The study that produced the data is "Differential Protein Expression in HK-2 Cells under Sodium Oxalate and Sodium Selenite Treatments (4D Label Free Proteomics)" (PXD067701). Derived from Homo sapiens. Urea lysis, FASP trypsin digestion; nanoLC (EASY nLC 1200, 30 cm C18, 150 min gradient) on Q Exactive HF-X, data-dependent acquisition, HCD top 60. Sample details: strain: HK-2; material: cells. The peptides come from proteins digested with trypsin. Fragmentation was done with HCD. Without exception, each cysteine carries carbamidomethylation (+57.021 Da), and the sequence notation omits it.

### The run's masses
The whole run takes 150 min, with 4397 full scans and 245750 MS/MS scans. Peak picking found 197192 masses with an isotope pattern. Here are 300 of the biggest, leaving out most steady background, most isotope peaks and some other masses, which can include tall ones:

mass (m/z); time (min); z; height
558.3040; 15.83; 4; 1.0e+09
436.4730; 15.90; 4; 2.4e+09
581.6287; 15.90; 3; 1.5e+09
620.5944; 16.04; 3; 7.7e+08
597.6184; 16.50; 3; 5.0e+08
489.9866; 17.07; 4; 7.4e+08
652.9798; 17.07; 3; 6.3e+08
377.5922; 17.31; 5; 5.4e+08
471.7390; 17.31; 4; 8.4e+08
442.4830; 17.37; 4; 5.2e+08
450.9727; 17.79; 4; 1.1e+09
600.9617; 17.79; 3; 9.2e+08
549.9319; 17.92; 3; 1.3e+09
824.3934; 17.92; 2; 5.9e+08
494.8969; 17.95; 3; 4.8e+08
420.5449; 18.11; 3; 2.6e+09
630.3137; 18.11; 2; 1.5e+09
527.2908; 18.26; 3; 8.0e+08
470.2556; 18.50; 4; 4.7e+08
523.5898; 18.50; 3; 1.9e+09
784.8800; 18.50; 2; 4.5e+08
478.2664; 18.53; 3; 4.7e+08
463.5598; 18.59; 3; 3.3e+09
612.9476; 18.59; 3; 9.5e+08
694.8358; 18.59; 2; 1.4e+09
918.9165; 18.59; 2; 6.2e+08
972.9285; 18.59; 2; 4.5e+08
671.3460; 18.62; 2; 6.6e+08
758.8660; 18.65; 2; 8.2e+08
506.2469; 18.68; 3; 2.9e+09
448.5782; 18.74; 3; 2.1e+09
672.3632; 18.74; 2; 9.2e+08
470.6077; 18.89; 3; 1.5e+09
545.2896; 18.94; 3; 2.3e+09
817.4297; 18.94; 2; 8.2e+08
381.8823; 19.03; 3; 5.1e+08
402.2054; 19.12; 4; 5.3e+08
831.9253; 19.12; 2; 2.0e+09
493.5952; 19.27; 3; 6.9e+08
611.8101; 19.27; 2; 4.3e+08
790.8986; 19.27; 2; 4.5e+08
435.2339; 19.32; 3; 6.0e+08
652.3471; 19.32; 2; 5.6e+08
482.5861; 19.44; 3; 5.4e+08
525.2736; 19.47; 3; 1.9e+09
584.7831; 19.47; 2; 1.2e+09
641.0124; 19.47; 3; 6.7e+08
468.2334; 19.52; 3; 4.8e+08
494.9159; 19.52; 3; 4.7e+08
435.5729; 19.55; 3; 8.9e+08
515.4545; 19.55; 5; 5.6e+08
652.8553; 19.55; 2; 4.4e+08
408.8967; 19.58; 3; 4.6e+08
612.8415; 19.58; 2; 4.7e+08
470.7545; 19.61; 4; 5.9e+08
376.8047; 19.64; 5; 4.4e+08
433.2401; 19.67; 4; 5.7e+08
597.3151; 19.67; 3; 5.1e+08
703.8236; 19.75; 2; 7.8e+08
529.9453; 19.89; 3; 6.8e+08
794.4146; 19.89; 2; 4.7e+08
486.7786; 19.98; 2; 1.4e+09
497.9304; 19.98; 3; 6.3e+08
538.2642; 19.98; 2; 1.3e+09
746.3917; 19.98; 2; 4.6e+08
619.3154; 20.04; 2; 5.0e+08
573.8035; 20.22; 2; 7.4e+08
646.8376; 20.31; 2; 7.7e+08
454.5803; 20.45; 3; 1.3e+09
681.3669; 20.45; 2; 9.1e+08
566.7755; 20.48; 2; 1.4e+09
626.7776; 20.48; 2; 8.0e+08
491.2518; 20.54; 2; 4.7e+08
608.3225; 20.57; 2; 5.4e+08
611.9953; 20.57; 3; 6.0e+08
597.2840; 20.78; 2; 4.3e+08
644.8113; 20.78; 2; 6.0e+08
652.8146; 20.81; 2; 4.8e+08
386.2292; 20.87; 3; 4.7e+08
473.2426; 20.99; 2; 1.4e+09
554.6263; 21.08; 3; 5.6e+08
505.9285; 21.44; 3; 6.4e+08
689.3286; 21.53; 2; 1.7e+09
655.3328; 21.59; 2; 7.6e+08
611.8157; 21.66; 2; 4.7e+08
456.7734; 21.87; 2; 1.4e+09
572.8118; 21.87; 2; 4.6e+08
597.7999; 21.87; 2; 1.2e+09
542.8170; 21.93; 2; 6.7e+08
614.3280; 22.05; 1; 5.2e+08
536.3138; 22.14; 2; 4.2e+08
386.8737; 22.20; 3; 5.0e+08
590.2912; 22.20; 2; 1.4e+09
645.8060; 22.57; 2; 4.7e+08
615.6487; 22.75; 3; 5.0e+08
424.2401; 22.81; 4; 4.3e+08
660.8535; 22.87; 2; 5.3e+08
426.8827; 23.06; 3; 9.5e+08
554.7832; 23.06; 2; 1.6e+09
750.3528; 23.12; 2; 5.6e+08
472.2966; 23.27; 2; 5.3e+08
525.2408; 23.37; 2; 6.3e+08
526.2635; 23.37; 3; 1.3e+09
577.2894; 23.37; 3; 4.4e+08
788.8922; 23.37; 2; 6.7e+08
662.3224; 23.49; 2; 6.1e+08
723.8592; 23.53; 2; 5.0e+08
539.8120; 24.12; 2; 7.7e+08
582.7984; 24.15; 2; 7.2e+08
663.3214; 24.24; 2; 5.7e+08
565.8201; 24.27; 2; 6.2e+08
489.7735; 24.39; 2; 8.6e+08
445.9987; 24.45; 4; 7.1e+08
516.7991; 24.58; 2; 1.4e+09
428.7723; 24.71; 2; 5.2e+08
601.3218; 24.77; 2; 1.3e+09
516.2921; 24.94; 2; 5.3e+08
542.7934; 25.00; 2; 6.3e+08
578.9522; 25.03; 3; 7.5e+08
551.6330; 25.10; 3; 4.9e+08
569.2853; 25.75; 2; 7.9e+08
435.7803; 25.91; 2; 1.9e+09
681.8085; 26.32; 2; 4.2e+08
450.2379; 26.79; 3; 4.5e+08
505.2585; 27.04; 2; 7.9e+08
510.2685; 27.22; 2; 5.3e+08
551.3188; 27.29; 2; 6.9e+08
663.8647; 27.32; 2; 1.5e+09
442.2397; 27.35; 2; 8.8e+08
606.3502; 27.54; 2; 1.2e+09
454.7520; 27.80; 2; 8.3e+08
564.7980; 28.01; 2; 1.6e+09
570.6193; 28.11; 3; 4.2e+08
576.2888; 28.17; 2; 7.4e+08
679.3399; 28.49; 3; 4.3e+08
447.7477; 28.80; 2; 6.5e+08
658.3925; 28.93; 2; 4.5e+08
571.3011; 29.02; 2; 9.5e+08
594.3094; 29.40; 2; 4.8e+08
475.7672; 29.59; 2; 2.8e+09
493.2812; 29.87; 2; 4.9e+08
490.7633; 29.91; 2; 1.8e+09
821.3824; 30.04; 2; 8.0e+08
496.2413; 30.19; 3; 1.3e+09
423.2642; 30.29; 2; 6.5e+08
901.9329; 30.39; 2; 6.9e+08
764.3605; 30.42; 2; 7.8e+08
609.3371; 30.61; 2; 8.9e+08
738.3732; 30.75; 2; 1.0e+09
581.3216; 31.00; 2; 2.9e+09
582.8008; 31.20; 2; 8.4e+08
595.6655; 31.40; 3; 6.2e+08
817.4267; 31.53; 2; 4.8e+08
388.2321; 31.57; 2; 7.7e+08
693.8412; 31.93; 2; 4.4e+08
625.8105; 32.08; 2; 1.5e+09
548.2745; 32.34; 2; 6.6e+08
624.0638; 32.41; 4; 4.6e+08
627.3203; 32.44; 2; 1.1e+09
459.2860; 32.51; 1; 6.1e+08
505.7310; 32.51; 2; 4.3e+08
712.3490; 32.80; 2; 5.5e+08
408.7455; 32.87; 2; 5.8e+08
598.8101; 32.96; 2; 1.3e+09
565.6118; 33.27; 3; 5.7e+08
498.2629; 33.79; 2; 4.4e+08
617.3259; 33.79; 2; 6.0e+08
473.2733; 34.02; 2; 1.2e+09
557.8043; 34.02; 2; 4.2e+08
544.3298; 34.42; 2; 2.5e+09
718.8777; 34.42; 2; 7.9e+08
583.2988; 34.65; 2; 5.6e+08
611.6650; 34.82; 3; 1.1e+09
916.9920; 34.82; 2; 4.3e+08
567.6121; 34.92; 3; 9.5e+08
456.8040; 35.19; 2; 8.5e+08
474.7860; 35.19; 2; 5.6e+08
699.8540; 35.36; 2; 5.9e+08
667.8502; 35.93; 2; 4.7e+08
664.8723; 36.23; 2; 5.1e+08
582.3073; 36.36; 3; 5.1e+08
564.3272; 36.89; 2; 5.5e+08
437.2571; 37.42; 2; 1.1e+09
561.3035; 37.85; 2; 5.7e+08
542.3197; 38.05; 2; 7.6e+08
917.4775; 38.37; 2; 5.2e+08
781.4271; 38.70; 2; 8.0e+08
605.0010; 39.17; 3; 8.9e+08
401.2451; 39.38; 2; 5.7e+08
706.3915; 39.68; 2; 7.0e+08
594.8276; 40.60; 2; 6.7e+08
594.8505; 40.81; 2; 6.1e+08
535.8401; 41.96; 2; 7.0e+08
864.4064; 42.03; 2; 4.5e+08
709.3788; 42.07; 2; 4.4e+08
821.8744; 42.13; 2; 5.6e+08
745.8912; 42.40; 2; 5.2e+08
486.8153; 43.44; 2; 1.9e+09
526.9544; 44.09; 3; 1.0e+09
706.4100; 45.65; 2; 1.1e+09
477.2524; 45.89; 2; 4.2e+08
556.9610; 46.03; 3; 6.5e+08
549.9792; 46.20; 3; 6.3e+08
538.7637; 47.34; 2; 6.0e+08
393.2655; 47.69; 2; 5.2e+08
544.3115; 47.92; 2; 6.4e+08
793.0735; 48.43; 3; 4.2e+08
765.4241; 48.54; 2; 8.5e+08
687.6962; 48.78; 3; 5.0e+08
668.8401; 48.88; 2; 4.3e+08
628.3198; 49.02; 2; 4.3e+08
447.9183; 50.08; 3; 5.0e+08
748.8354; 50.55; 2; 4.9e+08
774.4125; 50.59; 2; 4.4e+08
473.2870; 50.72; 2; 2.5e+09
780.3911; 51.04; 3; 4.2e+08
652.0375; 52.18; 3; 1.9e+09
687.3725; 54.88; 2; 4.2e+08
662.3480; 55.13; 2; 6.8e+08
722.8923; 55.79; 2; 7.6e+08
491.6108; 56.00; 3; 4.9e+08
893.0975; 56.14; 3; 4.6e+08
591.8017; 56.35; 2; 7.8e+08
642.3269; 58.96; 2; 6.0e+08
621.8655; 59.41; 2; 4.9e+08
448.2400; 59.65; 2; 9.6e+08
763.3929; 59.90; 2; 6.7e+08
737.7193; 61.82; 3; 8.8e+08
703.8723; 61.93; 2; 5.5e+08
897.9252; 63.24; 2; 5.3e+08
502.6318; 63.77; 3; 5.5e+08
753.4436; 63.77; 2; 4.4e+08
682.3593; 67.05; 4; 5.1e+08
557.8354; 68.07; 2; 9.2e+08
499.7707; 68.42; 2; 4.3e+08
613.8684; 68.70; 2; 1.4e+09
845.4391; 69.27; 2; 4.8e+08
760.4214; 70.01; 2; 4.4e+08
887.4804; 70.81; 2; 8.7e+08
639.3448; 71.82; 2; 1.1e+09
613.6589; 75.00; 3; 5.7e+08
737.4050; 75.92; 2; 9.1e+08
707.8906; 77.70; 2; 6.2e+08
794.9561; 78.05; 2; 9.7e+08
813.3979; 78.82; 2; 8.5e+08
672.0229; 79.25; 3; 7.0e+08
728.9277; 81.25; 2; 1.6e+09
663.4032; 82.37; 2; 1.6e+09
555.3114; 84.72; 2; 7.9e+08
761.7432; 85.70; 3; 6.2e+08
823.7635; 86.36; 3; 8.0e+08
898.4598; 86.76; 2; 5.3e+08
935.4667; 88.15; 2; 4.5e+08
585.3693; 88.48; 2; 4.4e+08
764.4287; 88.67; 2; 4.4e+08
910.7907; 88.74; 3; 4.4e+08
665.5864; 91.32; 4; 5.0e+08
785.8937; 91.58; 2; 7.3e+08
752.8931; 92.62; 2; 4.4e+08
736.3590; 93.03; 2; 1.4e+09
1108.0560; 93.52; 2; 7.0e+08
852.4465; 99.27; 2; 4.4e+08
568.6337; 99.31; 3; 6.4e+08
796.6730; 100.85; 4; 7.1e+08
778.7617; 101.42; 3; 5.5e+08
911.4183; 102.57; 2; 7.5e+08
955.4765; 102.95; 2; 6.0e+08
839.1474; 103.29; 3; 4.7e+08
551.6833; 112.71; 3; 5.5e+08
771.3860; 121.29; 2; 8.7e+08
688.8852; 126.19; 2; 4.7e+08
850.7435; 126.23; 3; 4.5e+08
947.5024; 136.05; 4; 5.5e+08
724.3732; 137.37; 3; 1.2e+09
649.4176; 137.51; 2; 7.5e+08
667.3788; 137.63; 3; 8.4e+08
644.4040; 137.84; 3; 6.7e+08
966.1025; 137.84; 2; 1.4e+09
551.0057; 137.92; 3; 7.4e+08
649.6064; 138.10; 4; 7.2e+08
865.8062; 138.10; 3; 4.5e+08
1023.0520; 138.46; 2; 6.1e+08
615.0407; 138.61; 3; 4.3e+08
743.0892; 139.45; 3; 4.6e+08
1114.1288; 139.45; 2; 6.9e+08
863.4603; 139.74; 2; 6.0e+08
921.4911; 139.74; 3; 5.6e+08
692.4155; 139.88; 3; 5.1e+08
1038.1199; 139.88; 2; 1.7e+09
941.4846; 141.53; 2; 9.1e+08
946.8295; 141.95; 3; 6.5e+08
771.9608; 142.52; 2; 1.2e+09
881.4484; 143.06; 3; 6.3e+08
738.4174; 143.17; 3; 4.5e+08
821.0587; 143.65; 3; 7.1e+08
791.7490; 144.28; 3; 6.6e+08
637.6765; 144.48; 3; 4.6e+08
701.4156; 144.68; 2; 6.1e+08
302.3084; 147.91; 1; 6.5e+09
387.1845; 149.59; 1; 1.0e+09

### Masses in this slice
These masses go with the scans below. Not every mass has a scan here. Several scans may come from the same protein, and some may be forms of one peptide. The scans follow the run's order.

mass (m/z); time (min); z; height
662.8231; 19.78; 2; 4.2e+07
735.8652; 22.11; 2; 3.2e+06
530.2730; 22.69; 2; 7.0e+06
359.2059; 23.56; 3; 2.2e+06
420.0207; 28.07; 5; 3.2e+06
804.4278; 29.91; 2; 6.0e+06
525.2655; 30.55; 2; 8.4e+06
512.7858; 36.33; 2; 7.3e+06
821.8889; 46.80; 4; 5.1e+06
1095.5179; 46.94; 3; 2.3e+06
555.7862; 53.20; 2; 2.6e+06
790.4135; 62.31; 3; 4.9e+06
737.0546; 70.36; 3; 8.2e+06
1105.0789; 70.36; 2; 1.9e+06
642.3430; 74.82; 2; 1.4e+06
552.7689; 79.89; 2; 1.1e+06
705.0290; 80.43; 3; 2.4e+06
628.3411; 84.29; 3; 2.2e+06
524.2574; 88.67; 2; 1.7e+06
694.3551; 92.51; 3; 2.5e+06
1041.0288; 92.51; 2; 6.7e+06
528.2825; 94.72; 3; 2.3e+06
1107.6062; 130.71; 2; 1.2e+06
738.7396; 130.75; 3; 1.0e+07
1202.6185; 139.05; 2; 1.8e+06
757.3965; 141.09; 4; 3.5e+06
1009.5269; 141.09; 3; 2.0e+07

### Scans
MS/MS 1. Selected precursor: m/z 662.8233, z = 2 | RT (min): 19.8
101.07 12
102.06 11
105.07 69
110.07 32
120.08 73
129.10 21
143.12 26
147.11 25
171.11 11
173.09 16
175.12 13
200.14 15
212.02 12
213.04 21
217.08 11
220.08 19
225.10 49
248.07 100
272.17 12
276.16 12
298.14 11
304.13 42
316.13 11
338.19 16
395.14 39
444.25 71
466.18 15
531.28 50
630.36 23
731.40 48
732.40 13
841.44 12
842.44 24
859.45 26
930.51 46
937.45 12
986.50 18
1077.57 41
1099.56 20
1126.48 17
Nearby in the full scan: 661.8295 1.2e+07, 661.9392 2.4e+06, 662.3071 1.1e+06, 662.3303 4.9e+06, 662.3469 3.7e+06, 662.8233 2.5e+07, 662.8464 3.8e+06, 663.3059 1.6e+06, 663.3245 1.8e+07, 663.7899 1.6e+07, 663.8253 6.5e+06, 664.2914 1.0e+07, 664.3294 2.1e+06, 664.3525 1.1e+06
Interpreted peaks:
- 147.11: y1 +K
- 276.16: y2 +E
- 444.25: y4 +PA
- 531.28: y5 +S
- 630.36: y6 +V
- 731.40: y7 +T
- 859.45: y8 +Q
- 930.51: y9 +A
- 1077.57: y10 +F
- 248.07: b2 +SC
- 395.14: b3 +F
- 466.18: b4 +A
- 129.10: y1-H2O
- 841.44: y8-H2O
- 842.44: y8-NH3
- 220.08: a2
- 101.07: imm. Q
- 102.06: imm. E
- 120.08: imm. F
Peptide: SCFAQTVSPAEK [99%]

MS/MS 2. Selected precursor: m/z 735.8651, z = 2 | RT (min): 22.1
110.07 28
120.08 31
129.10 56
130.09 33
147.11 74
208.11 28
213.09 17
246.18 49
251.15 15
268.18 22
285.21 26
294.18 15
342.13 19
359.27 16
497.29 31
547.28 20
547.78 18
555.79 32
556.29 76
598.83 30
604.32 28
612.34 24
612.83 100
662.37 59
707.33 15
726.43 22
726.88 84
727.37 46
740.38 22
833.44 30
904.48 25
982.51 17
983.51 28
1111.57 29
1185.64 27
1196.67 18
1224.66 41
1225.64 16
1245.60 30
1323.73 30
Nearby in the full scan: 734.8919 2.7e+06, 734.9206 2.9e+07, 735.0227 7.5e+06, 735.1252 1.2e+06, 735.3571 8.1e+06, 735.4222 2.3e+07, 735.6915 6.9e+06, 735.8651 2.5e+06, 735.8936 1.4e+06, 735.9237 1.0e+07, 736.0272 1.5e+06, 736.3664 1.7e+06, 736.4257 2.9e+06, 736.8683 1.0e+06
Interpreted peaks:
- 833.44: y8
- 904.48: y9 +A
- 1245.60: y12 +PDE
- 208.11: b2-H2O
Peptide: QPPDEAGSAAVCLR [60%]

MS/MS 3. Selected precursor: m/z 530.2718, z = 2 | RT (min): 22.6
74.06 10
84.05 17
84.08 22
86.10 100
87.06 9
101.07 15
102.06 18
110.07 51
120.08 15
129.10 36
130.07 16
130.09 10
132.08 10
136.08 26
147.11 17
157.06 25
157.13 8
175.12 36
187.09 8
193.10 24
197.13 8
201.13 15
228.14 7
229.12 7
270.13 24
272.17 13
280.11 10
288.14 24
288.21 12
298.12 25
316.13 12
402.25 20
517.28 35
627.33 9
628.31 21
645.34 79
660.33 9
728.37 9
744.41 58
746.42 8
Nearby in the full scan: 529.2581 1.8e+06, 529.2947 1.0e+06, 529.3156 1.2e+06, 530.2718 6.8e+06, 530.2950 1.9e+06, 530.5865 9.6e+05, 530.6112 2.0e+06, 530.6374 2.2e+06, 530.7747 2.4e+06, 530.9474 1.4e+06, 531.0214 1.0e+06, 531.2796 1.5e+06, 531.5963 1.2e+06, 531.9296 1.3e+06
Interpreted peaks:
- 175.12: y1 +R
- 288.21: y2 +I
- 402.25: y3 +N
- 517.28: y4 +D
- 645.34: y5 +Q
- 744.41: y6 +V
- 316.13: b2 +EW
- 627.33: y5-H2O
- 628.31: y5-NH3
- 298.12: b2-H2O
- 102.06: a1
- 288.14: a2
- 228.14: int. VQ
- 84.05: imm. E-H2O
- 86.10: imm. L/I
- 87.06: imm. N
- 101.07: imm. Q
Peptide: EWVQDNIR [99%]

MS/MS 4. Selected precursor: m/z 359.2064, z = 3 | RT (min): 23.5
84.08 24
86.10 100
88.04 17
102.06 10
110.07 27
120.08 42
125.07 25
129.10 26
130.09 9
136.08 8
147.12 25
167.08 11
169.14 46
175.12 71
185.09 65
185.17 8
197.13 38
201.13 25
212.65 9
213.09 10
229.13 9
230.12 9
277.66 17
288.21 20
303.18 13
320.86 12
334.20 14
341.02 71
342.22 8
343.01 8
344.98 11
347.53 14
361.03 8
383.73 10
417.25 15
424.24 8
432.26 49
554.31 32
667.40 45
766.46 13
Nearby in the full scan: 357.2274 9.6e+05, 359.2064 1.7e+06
Interpreted peaks:
- 175.12: y1 +R
- 288.21: y2 +L
- 417.25: y3 +E
- 554.31: y4 +H
- 277.66: y4++
- 667.40: y5 +I
- 334.20: y5++
- 766.46: y6 +V
- 383.73: y6++
- 432.26: y7++ +P
- 320.86: y8+++ +P
- 213.09: b2 +DP
- 88.04: a1
- 185.09: a2
- 169.14: int. PV-CO
- 197.13: int. PV
- 86.10: imm. L/I
- 102.06: imm. E
- 110.07: imm. H
Peptide: DPPVIHELR [99%]

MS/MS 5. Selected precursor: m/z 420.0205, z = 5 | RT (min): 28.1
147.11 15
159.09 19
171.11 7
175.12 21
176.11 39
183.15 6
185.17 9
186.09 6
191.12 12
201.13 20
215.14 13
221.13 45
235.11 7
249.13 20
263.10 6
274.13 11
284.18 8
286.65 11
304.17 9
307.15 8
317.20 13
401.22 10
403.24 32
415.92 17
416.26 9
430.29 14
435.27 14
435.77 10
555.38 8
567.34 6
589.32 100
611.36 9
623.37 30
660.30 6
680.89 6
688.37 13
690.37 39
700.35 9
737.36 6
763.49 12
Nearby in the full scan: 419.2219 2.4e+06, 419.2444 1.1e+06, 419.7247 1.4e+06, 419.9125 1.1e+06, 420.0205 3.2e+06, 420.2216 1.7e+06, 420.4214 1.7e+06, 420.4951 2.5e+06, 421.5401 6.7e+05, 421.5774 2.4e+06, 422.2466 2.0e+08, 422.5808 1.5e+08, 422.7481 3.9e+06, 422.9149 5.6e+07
Interpreted peaks:
- 175.12: y1 +R
- 317.20: y3 +AA
- 430.29: y4 +I
- 567.34: y5 +H
- 284.18: y5++
- 660.30: b12++
Peptide: CDLHAVNIHGDSPLHIAAR [60%]

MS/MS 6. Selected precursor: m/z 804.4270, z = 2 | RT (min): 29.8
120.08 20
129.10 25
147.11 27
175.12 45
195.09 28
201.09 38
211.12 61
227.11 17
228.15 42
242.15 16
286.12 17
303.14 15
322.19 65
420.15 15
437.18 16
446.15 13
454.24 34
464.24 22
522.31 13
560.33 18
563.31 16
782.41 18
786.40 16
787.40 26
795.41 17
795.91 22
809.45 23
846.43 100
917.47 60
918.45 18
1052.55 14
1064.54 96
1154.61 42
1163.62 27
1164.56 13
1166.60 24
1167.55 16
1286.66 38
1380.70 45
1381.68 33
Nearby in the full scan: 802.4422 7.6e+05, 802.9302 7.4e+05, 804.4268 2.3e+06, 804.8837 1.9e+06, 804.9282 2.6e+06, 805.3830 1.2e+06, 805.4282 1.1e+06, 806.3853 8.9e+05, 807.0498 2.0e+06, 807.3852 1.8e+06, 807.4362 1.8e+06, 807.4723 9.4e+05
Interpreted peaks:
- 175.12: y1 +R
- 322.19: y2 +F
- 1154.61: y10
- 1380.70: y12 +PE
- 228.15: b2 +AR
- 454.24: b4 +PE
- 1286.66: b12
- 211.12: b2-NH3
- 795.41: p-H2O++
- 795.91: p-NH3++
- 120.08: imm. F
Peptide: ARPEPATGYTLEFR [65%]

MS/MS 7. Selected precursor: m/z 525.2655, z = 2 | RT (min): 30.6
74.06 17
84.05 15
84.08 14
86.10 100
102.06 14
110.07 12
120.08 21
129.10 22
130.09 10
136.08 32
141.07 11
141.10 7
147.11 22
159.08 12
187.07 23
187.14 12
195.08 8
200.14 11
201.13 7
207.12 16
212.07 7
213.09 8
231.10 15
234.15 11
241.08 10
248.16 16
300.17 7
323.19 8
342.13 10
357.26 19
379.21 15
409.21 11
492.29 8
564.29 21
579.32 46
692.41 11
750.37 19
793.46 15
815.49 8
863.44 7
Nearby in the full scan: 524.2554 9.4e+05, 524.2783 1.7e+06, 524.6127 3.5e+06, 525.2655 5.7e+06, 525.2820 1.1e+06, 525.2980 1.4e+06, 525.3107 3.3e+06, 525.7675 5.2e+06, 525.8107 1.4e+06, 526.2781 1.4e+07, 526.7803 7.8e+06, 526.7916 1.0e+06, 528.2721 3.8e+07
Interpreted peaks:
- 147.11: y1 +K
- 234.15: y2 +S
- 564.29: y5 +CAV
- 750.37: y6 +W
- 187.07: b2 +GE
- 129.10: y1-H2O
- 130.09: y1-NH3
- 159.08: a2
- 84.05: imm. E-H2O
- 84.08: imm. K-NH3
- 86.10: imm. L/I
- 102.06: imm. E
Peptide: GELWCAVSK [99%]

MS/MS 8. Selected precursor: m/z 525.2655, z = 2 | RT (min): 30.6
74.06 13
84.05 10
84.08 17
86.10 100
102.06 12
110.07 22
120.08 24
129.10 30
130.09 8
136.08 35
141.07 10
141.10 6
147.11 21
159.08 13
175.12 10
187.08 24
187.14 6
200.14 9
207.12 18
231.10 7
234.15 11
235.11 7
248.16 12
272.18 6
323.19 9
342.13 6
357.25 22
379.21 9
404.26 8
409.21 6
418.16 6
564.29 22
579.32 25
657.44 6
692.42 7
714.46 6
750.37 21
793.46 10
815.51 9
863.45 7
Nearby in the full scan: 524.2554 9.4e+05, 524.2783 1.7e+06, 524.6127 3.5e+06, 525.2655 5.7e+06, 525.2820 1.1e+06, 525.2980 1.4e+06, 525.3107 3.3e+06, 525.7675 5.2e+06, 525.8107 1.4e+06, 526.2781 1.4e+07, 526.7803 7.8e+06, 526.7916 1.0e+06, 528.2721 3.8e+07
Same precursor as scan 7 and at about the same time. The peaks in common include that scan's b2, y1, y2, y5 and y6.
Interpreted peaks:
- 147.11: y1 +K
- 234.15: y2 +S
- 404.26: y4 +AV
- 564.29: y5 +C
- 750.37: y6 +W
- 863.45: y7 +L
- 187.08: b2 +GE
- 129.10: y1-H2O
- 130.09: y1-NH3
- 159.08: a2
- 418.16: int. WCA
- 84.05: imm. E-H2O
- 84.08: imm. K-NH3
- 86.10: imm. L/I
- 102.06: imm. E
Peptide: GELWCAVSK [99%]

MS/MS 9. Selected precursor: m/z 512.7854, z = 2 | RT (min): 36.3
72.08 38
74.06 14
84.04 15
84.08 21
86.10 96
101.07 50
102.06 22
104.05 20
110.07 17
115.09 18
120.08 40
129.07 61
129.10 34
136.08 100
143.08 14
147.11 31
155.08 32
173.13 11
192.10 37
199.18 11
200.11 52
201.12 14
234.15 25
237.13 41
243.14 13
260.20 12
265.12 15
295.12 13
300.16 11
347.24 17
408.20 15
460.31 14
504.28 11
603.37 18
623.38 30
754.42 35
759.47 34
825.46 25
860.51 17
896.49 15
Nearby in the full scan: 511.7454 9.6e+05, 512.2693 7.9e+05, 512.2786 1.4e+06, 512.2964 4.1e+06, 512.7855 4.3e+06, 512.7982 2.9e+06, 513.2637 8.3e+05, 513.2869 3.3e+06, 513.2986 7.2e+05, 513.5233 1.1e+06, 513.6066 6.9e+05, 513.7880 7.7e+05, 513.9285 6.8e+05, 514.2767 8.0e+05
Interpreted peaks:
- 147.11: y1 +K
- 234.15: y2 +S
- 347.24: y3 +I
- 460.31: y4 +L
- 623.38: y5 +Y
- 754.42: y6 +M
- 825.46: y7 +A
- 896.49: y8 +A
- 129.07: b2 +GA
- 200.11: b3 +A
- 129.10: y1-H2O
- 101.07: a2
- 504.28: p-NH3++
- 115.09: int. AA-CO
- 143.08: int. AA
- 173.13: int. IS-CO
- 201.12: int. IS
- 295.12: int. MY
- 408.20: int. MYL
- 84.08: imm. K-NH3
- 86.10: imm. L/I
- 104.05: imm. M
- 136.08: imm. Y
Peptide: GAAAMYLISK [99%]

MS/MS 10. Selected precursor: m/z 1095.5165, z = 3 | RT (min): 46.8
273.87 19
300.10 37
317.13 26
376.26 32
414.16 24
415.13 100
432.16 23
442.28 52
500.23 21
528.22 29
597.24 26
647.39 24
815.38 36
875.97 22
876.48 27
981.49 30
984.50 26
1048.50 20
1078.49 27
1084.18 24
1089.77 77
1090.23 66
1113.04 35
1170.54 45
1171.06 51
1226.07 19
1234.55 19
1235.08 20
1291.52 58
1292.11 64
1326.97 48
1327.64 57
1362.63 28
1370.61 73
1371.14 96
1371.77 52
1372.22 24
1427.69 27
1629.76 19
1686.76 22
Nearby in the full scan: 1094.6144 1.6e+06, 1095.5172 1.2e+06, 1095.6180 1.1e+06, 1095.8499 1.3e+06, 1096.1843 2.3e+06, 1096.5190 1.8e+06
Interpreted peaks:
- 376.26: y3 +TKK
- 647.39: y5 +RD
- 875.97: y14++
- 1048.50: y17++ +ETD
- 1113.04: y18++ +E
- 1170.54: y19++ +D
- 1370.61: y23++
- 317.13: b3 +QGM
- 432.16: b4 +D
- 1226.07: y20-NH3++
- 300.10: b3-NH3
- 414.16: b4-H2O
- 415.13: b4-NH3
- 528.22: b5-NH3
- 876.48: y14++ M+1
Peptide: QGMDLSANQDEETDQETFQLEIDRDTKK [90%]

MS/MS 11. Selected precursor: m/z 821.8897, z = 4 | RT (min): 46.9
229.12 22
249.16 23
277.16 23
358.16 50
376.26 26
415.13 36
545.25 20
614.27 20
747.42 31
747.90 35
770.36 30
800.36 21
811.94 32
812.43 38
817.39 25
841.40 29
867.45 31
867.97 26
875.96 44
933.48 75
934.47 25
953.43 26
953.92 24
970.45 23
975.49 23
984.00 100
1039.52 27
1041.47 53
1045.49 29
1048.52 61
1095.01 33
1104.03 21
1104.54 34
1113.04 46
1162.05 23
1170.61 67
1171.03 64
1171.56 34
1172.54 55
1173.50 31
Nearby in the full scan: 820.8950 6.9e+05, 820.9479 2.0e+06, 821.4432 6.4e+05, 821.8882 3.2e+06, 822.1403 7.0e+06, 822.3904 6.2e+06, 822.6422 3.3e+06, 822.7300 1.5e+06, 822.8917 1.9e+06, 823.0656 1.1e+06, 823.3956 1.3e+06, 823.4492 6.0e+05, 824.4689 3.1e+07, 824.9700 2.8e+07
The same neutral mass as scan 10, in a different charge state and at about the same time. Shared peaks include that scan's y3, y14++, y17++ and y18++.
Interpreted peaks:
- 376.26: y3 +TKK
- 747.42: y12++
- 811.94: y13++ +E
- 875.96: y14++ +Q
- 933.48: y15++ +D
- 984.00: y16++ +T
- 1048.52: y17++ +E
- 1113.04: y18++ +E
- 545.25: b5
- 867.45: y14-NH3++
- 975.49: y16-NH3++
- 1039.52: y17-H2O++
- 1104.03: y18-H2O++
- 1104.54: y18-NH3++
- 1162.05: y19-NH3++
- 415.13: b4-NH3
- 614.27: b6-H2O
- 817.39: p-H2O++++
- 229.12: int. DL
- 358.16: int. EID
Peptide: QGMDLSANQDEETDQETFQLEIDRDTKK [90%]

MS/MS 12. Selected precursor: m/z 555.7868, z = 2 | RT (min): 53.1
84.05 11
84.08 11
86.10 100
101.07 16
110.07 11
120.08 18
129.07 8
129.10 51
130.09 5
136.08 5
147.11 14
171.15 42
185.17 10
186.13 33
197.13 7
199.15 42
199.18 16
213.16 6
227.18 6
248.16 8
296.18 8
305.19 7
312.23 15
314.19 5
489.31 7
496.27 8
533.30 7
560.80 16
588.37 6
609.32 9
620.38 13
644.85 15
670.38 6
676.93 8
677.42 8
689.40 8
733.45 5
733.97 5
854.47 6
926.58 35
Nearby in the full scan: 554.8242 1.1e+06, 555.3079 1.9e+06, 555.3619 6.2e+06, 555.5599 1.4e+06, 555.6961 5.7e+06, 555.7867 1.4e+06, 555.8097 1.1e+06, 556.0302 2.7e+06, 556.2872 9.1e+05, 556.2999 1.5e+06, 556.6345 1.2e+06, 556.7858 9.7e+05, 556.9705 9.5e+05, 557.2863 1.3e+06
Interpreted peaks:
- 147.11: y1 +K
- 129.10: y1-H2O
- 130.09: y1-NH3
- 101.07: a2
- 84.05: imm. E-H2O
- 84.08: imm. K-NH3
- 86.10: imm. L/I
- 120.08: imm. F
Peptide: AGDSELFLMK [50%]

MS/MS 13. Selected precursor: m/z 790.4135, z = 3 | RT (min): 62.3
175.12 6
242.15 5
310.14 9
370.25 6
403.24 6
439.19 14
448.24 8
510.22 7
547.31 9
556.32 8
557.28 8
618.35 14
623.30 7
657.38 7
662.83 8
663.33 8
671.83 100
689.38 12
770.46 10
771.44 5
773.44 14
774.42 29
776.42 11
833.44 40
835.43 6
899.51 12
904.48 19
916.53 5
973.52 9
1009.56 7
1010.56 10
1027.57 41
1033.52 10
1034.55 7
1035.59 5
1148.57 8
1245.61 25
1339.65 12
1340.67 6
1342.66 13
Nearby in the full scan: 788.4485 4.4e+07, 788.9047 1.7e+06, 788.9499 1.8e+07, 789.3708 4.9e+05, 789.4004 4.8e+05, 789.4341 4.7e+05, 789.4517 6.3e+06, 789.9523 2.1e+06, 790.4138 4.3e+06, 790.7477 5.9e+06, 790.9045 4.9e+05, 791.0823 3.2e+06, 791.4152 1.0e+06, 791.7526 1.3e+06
Interpreted peaks:
- 175.12: y1 +R
- 448.24: y3 +CL
- 547.31: y4 +V
- 618.35: y5 +A
- 689.38: y6 +A
- 776.42: y7 +S
- 833.44: y8 +G
- 904.48: y9 +A
- 1033.52: y10 +E
- 1245.61: y12 +PD
- 623.30: y12++
- 1342.66: y13 +P
- 671.83: y13++
- 370.25: b3 +KQI
- 657.38: b5 +WT
- 770.46: b6 +L
- 899.51: b7 +E
- 1027.57: b8 +Q
- 662.83: y13-H2O++
- 1009.56: b8-H2O
- 242.15: int. QI
- 310.14: int. PPD
- 439.19: int. PPDE
- 510.22: int. PPDEA
Peptide: KQIWTLEQPPDEAGSAAVCLR [99%]

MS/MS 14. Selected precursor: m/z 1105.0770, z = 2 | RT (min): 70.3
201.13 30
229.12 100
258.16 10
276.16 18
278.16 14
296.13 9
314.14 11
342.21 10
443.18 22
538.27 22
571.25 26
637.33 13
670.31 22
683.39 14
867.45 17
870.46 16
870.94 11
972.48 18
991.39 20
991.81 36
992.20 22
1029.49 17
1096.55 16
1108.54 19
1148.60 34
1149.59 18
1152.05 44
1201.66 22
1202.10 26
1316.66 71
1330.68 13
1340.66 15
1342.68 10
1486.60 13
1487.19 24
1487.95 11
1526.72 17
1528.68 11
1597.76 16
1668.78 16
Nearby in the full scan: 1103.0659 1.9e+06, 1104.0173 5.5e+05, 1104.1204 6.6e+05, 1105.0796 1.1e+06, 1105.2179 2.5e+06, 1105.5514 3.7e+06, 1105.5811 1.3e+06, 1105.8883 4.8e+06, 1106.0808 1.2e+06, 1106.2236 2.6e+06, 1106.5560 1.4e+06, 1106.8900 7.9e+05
Interpreted peaks:
- 867.45: y7
- 1340.66: y12
- 1526.72: y14 +SV
- 1597.76: y15 +A
- 1668.78: y16 +A
- 683.39: b7
- 1342.68: b14
- 1096.55: p-NH3++
Peptide: KNGQLAASVETAGDSELFLMK [90%]

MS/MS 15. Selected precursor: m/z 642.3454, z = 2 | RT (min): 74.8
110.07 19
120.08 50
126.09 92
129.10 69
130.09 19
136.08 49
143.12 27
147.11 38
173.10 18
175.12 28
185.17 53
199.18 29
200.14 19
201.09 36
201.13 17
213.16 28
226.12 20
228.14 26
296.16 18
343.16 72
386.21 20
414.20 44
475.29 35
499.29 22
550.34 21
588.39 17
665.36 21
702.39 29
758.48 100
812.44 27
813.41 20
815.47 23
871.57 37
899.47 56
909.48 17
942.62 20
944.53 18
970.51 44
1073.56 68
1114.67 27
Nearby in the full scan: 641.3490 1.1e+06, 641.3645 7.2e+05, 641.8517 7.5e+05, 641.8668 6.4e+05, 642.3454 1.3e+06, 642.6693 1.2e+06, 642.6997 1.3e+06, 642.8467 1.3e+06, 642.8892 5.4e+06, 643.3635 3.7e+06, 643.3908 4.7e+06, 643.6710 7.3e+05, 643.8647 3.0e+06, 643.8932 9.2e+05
Interpreted peaks:
- 175.12: y1 +R
- 550.34: y4 +YIV
- 665.36: y5 +D
- 812.44: y6 +F
- 899.47: y7 +S
- 970.51: y8 +A
- 201.09: b2 +EA
- 296.16: b3-H2O
- 173.10: a2
- 120.08: imm. F
- 136.08: imm. Y
Peptide: EALASFDYIVR [99%]

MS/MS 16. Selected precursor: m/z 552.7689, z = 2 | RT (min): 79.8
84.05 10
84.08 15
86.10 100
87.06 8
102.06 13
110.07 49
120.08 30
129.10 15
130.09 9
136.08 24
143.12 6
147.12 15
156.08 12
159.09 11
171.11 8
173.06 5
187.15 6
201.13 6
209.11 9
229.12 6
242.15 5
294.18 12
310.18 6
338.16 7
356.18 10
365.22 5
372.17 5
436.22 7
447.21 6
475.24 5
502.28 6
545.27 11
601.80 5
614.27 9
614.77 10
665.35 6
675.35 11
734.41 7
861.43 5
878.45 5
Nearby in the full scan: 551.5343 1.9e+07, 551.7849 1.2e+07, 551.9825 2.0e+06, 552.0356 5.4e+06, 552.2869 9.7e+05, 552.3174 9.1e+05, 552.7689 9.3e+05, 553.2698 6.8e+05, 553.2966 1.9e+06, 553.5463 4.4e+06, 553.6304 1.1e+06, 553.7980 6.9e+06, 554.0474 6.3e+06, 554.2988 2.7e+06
Interpreted peaks:
- 147.12: y1 +K
- 675.35: y5
- 861.43: y6 +W
- 173.06: b2 +GD
- 129.10: y1-H2O
- 130.09: y1-NH3
- 84.08: imm. K-NH3
- 120.08: imm. F
- 136.08: imm. Y
- 159.09: imm. W
Peptide: GDAWAFFYK [75%]

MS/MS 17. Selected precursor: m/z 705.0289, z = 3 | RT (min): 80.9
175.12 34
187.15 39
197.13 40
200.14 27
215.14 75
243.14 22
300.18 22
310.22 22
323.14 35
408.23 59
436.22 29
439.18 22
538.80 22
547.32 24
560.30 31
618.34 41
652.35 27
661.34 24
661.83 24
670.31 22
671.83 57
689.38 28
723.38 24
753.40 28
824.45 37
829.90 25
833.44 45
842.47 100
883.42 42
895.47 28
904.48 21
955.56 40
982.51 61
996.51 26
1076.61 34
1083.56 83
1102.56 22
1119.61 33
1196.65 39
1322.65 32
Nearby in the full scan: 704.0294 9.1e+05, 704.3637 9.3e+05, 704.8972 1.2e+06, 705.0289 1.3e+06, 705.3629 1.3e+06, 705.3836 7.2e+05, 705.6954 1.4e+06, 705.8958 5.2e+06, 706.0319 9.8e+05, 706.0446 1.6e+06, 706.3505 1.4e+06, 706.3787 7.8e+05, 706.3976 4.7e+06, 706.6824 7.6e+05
Compared with scan 13, this peptide measures about 256.15 Da lighter. Recurring here: scan 13's y1, y4, y5, y6, y8, y9 and y13++.
Interpreted peaks:
- 175.12: y1 +R
- 547.32: y4 +VCL
- 618.34: y5 +A
- 689.38: y6 +A
- 833.44: y8 +GS
- 904.48: y9 +A
- 671.83: y13++
- 300.18: b2 +IW
- 753.40: b6-H2O
Peptide: IWTLEQPPDEAGSAAVCLR [90%]

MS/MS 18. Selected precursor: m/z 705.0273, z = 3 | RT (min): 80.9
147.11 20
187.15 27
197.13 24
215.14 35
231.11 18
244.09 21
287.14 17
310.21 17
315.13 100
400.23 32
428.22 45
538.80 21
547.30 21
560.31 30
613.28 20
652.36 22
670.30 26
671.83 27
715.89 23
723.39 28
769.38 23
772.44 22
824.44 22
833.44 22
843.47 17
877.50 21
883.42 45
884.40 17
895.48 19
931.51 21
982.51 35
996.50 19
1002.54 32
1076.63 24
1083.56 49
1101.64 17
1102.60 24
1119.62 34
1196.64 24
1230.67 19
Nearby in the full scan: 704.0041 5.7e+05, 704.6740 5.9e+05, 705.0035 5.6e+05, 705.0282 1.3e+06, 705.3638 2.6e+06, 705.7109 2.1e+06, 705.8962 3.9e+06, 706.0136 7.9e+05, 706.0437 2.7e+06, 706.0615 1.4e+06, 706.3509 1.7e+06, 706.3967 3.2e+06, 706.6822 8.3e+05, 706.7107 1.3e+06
Interpreted peaks:
- 547.30: y4
- 833.44: y8
- 671.83: y13++
Peptide: IWTLEQPPDEAGSAAVCLR [45%]

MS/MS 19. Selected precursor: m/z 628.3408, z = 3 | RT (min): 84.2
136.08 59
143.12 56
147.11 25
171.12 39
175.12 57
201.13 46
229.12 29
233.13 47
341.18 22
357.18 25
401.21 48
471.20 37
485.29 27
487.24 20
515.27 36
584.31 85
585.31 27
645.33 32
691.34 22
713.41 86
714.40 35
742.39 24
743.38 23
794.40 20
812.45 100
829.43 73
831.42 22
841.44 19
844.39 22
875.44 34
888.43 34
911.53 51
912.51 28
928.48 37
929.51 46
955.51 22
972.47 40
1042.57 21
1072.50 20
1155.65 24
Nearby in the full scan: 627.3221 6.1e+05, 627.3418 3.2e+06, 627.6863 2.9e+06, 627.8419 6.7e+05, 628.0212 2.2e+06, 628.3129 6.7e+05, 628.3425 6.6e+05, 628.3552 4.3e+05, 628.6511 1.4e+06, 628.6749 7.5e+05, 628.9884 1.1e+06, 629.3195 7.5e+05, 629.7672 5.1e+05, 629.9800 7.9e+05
Interpreted peaks:
- 175.12: y1 +R
- 485.29: y4 +NPV
- 713.41: y6 +EV
- 812.45: y7 +V
- 911.53: y8 +V
- 471.20: b4
- 844.39: b7 +LPY
- 972.47: b8 +Q
- 691.34: b12-NH3++
- 136.08: imm. Y
Peptide: DFHALPYQVVEVNPVR [90%]

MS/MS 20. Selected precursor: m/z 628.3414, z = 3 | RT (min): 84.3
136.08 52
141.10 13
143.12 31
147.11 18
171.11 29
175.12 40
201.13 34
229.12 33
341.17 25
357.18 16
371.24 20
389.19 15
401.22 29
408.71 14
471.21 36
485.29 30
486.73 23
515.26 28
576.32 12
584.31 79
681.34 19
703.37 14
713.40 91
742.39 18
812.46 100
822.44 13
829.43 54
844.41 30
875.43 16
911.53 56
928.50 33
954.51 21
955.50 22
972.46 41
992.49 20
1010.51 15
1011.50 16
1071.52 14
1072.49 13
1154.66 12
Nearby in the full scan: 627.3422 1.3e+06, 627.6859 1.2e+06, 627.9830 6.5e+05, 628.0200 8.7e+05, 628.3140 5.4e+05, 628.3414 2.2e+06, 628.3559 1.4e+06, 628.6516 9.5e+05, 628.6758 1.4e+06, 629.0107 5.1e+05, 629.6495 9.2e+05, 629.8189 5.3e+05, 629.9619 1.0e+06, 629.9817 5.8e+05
Same precursor as scan 19 and at about the same time. The peaks in common include scan 19's b4, b8, y1, y4, y6, y7 and y8.
Interpreted peaks:
- 175.12: y1 +R
- 371.24: y3 +PV
- 485.29: y4 +N
- 713.40: y6 +EV
- 812.46: y7 +V
- 911.53: y8 +V
- 471.21: b4
- 681.34: b6 +LP
- 341.17: b6++
- 844.41: b7 +Y
- 972.46: b8 +Q
- 486.73: b8++
- 1071.52: b9 +V
- 201.13: int. VE-CO
- 229.12: int. VE
- 389.19: int. PYQ
- 136.08: imm. Y
Peptide: DFHALPYQVVEVNPVR [99%]

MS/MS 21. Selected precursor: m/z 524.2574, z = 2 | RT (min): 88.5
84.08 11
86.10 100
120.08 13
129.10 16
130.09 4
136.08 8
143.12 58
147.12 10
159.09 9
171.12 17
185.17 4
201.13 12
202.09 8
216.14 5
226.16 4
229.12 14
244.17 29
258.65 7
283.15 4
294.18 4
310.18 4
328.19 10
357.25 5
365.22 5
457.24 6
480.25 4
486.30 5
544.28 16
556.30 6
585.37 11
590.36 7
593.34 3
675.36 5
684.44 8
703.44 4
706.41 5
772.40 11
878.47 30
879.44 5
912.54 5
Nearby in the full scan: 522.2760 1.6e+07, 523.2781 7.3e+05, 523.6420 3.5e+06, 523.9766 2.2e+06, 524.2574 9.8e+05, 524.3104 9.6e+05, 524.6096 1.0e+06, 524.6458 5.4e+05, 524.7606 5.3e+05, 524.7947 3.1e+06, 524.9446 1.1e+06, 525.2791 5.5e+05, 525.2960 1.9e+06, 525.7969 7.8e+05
Interpreted peaks:
- 310.18: y2 +YK
- 457.24: y3 +F
- 675.36: y5 +AF
- 129.10: y1-H2O
- 130.09: y1-NH3
- 84.08: imm. K-NH3
- 120.08: imm. F
- 136.08: imm. Y
- 159.09: imm. W
Peptide: DAWAFFYK [60%]

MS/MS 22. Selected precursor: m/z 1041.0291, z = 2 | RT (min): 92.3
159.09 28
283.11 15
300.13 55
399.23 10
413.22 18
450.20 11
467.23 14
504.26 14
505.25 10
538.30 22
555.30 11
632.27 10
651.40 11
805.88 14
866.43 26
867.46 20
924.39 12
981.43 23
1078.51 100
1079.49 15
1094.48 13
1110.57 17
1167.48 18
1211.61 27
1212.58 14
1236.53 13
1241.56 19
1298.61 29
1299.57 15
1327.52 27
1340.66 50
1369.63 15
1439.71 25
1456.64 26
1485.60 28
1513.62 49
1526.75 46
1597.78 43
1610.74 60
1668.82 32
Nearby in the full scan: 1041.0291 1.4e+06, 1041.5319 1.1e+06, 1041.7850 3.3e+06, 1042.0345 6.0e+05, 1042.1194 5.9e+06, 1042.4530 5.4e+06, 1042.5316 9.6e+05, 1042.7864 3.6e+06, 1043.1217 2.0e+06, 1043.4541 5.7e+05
Compared with scan 14, the neutral mass is about 128.10 Da lighter. The peaks in common include that scan's y7, y12, y14, y15 and y16. Shifted by that mass: scan 14's b7 to 555.30 (b6 here).
Interpreted peaks:
- 538.30: y4
- 651.40: y5 +L
- 867.46: y7 +SE
- 1110.57: y10 +AGD
- 1211.61: y11 +T
- 1340.66: y12 +E
- 1439.71: y13 +V
- 1526.75: y14 +S
- 1597.78: y15 +A
- 1668.82: y16 +A
- 300.13: b3 +NGQ
- 413.22: b4 +L
- 555.30: b6 +AA
- 283.11: b3-NH3
- 467.23: b5-NH3
Peptide: NGQLAASVETAGDSELFLMK [99%]

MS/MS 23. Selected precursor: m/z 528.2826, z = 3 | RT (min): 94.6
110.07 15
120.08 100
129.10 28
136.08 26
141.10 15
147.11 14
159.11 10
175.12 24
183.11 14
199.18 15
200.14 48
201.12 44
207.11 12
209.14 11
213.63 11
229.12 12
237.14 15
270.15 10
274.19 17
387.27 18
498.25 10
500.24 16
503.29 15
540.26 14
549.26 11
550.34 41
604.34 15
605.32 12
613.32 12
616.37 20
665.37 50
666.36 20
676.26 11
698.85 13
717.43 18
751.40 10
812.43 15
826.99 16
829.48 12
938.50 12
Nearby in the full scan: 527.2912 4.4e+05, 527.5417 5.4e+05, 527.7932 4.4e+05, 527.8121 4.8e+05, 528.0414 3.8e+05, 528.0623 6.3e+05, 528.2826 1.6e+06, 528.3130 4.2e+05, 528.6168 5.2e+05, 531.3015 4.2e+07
Against scan 15, this peptide measures about 299.15 Da heavier. Shared peaks include that scan's y1, y4, y5 and y6. Shifted by that mass: scan 15's b2 to 500.24 (b5 here).
Interpreted peaks:
- 175.12: y1 +R
- 274.19: y2 +V
- 387.27: y3 +I
- 550.34: y4 +Y
- 665.37: y5 +D
- 812.43: y6 +F
- 500.24: b5
- 613.32: b6 +L
- 120.08: imm. F
- 136.08: imm. Y
Peptide: TPTEALASFDYIVR [99%]

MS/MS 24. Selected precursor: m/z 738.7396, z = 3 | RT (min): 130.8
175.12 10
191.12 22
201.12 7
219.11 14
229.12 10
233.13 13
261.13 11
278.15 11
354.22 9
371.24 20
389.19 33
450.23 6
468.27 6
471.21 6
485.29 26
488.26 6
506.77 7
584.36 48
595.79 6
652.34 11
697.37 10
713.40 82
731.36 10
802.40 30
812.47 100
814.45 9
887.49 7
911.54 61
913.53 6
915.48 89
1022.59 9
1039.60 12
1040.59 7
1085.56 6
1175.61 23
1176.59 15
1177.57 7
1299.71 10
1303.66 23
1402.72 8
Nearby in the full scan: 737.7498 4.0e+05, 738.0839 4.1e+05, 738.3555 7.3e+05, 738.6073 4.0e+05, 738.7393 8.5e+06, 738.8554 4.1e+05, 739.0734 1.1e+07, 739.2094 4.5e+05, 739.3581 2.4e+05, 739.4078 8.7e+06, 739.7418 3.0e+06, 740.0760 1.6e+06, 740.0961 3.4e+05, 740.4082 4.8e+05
Against scan 20, this peptide measures about 331.19 Da heavier. Shared peaks include scan 20's y1, y3, y4, y6, y7 and y8. Moved by the same mass, divided by the ion's charge: that scan's b4 to 802.40 (b7 here), b6++ to 506.77 (b9++ here), b7 to 1175.61 (b10 here), b8 to 1303.66 (b11 here), b8++ to 652.34 (b11++ here).
Interpreted peaks:
- 175.12: y1 +R
- 371.24: y3 +PV
- 485.29: y4 +N
- 584.36: y5 +V
- 713.40: y6 +E
- 812.47: y7 +V
- 911.54: y8 +V
- 1039.60: y9 +Q
- 1299.71: y11 +PY
- 219.11: b2 +AF
- 731.36: b6
- 802.40: b7 +A
- 915.48: b8 +L
- 506.77: b9++ +P
- 1175.61: b10 +Y
- 1303.66: b11 +Q
- 652.34: b11++
- 1402.72: b12 +V
- 354.22: y3-NH3
- 468.27: y4-NH3
- 191.12: a2
- 887.49: a8
- 201.12: int. LD-CO
- 229.12: int. LD
- 233.13: int. PY-CO
- 261.13: int. PY
- 389.19: int. PYQ
- 471.21: int. DFHA
- 488.26: int. PYQV
Peptide: AFLDFHALPYQVVEVNPVR [99%]

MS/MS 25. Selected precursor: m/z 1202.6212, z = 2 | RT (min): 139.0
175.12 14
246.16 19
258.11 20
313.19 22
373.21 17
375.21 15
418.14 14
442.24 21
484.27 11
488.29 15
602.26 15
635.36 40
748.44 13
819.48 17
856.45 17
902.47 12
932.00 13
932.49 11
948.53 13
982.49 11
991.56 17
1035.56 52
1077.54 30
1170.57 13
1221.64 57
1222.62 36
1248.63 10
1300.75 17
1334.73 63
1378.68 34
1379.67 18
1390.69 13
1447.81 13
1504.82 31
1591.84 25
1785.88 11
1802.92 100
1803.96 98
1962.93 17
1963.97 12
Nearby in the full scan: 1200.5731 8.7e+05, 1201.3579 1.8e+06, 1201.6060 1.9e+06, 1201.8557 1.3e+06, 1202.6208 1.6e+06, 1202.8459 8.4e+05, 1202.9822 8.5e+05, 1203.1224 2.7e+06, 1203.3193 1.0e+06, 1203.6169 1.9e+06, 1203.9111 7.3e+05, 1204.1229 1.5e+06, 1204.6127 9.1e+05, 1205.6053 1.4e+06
Interpreted peaks:
- 175.12: y1 +R
- 246.16: y2 +A
- 375.21: y3 +E
- 488.29: y4 +L
- 635.36: y5 +F
- 748.44: y6 +I
- 819.48: y7 +A
- 948.53: y8 +E
- 1035.56: y9 +S
- 1221.64: y10 +W
- 1334.73: y11 +L
- 1447.81: y12 +I
- 1504.82: y13 +G
- 1591.84: y14 +S
- 313.19: b3 +ALQ
- 442.24: b4 +E
- 602.26: b5 +C
- 418.14: int. QEC
Peptide: ALQECPNSGILWSEAIFLEAR [99%]

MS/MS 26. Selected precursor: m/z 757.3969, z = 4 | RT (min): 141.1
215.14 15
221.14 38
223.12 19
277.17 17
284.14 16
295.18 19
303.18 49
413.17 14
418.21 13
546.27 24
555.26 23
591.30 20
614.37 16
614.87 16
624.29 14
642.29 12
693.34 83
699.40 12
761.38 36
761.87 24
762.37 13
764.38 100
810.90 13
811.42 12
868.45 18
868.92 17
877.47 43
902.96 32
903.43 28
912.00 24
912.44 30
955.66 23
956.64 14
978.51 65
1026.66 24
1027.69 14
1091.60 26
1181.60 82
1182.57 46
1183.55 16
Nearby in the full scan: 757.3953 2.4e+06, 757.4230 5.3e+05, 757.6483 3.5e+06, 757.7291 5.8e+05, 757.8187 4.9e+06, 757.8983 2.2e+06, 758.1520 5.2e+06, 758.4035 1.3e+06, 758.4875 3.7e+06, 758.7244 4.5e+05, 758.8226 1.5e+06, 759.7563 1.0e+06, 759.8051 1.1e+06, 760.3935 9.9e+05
Interpreted peaks:
- 303.18: y2 +QR
- 418.21: y3 +D
- 546.27: y4 +Q
- 693.34: y5 +F
- 764.38: y6 +A
- 877.47: y7 +L
- 978.51: y8 +T
- 1091.60: y9 +I
- 413.17: b4
- 1181.60: b11
- 591.30: b11++
- 761.38: b14++ +PWG
- 810.90: b15++ +V
- 903.43: b17-NH3++
- 215.14: int. IT
- 555.26: int. PWGVD
Peptide: PADEIAVDRDVPWGVDSLITLAFQDQR [90%]

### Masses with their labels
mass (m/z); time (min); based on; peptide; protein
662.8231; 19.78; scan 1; SCFAQTVSPAEK; FSCN1
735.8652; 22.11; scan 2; QPPDEAGSAAVCLR (uncertain); FSCN1, if the peptide is right
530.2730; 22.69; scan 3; EWVQDNIR; PRPF6
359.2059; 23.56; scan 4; DPPVIHELR; DNAJB4
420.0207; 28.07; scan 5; CDLHAVNIHGDSPLHIAAR (uncertain); EHMT1, if the peptide is right
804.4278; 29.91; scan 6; ARPEPATGYTLEFR (uncertain); FSCN1, if the peptide is right
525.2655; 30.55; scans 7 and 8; GELWCAVSK; PRPF6
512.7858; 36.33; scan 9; GAAAMYLISK; PTGES2
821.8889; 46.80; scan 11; QGMDLSANQDEETDQETFQLEIDRDTKK; FSCN1
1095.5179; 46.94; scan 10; QGMDLSANQDEETDQETFQLEIDRDTKK; FSCN1
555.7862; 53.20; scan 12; AGDSELFLMK (only a guess); FSCN1, if the peptide is right
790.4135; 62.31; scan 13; KQIWTLEQPPDEAGSAAVCLR; FSCN1
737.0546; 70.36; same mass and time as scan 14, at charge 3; KNGQLAASVETAGDSELFLMK; FSCN1
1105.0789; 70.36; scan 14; KNGQLAASVETAGDSELFLMK; FSCN1
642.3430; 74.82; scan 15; EALASFDYIVR; PTGES2
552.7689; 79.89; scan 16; GDAWAFFYK (uncertain); PRPF6, if the peptide is right
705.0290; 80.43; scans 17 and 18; IWTLEQPPDEAGSAAVCLR; FSCN1
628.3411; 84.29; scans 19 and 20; DFHALPYQVVEVNPVR; PTGES2
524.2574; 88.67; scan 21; DAWAFFYK (uncertain); PRPF6, if the peptide is right
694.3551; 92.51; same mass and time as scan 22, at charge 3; NGQLAASVETAGDSELFLMK; FSCN1
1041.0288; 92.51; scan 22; NGQLAASVETAGDSELFLMK; FSCN1
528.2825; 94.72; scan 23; TPTEALASFDYIVR; PTGES2
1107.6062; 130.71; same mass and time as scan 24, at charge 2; AFLDFHALPYQVVEVNPVR; PTGES2
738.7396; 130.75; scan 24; AFLDFHALPYQVVEVNPVR; PTGES2
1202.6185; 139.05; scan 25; ALQECPNSGILWSEAIFLEAR; PRPF6
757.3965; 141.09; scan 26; PADEIAVDRDVPWGVDSLITLAFQDQR; FSCN1
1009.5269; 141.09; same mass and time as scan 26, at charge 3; PADEIAVDRDVPWGVDSLITLAFQDQR; FSCN1

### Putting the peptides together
- Scans 1, 10, 11, 13, 14, 17, 22 and 26: 7 peptides of Fascin (FSCN1, Q16658). These scans cover residues 43-63, 120-131, 159-185, 277-304 and 359-379 of its 493 residues. Scans 2, 6, 12 and 18 may belong here too.
- Scans 3, 7, 8 and 25: 3 peptides of Pre-mRNA-processing factor 6 (PRPF6, O94906). These scans cover residues 685-692, 803-823 and 909-917 of its 941 residues. Scans 16 and 21 may belong here too.
- Scans 9, 15, 19, 20, 23 and 24: 5 peptides of Prostaglandin E synthase 2 (PTGES2, Q9H7Z7). These scans cover residues 118-136, 253-266 and 282-291 of its 377 residues.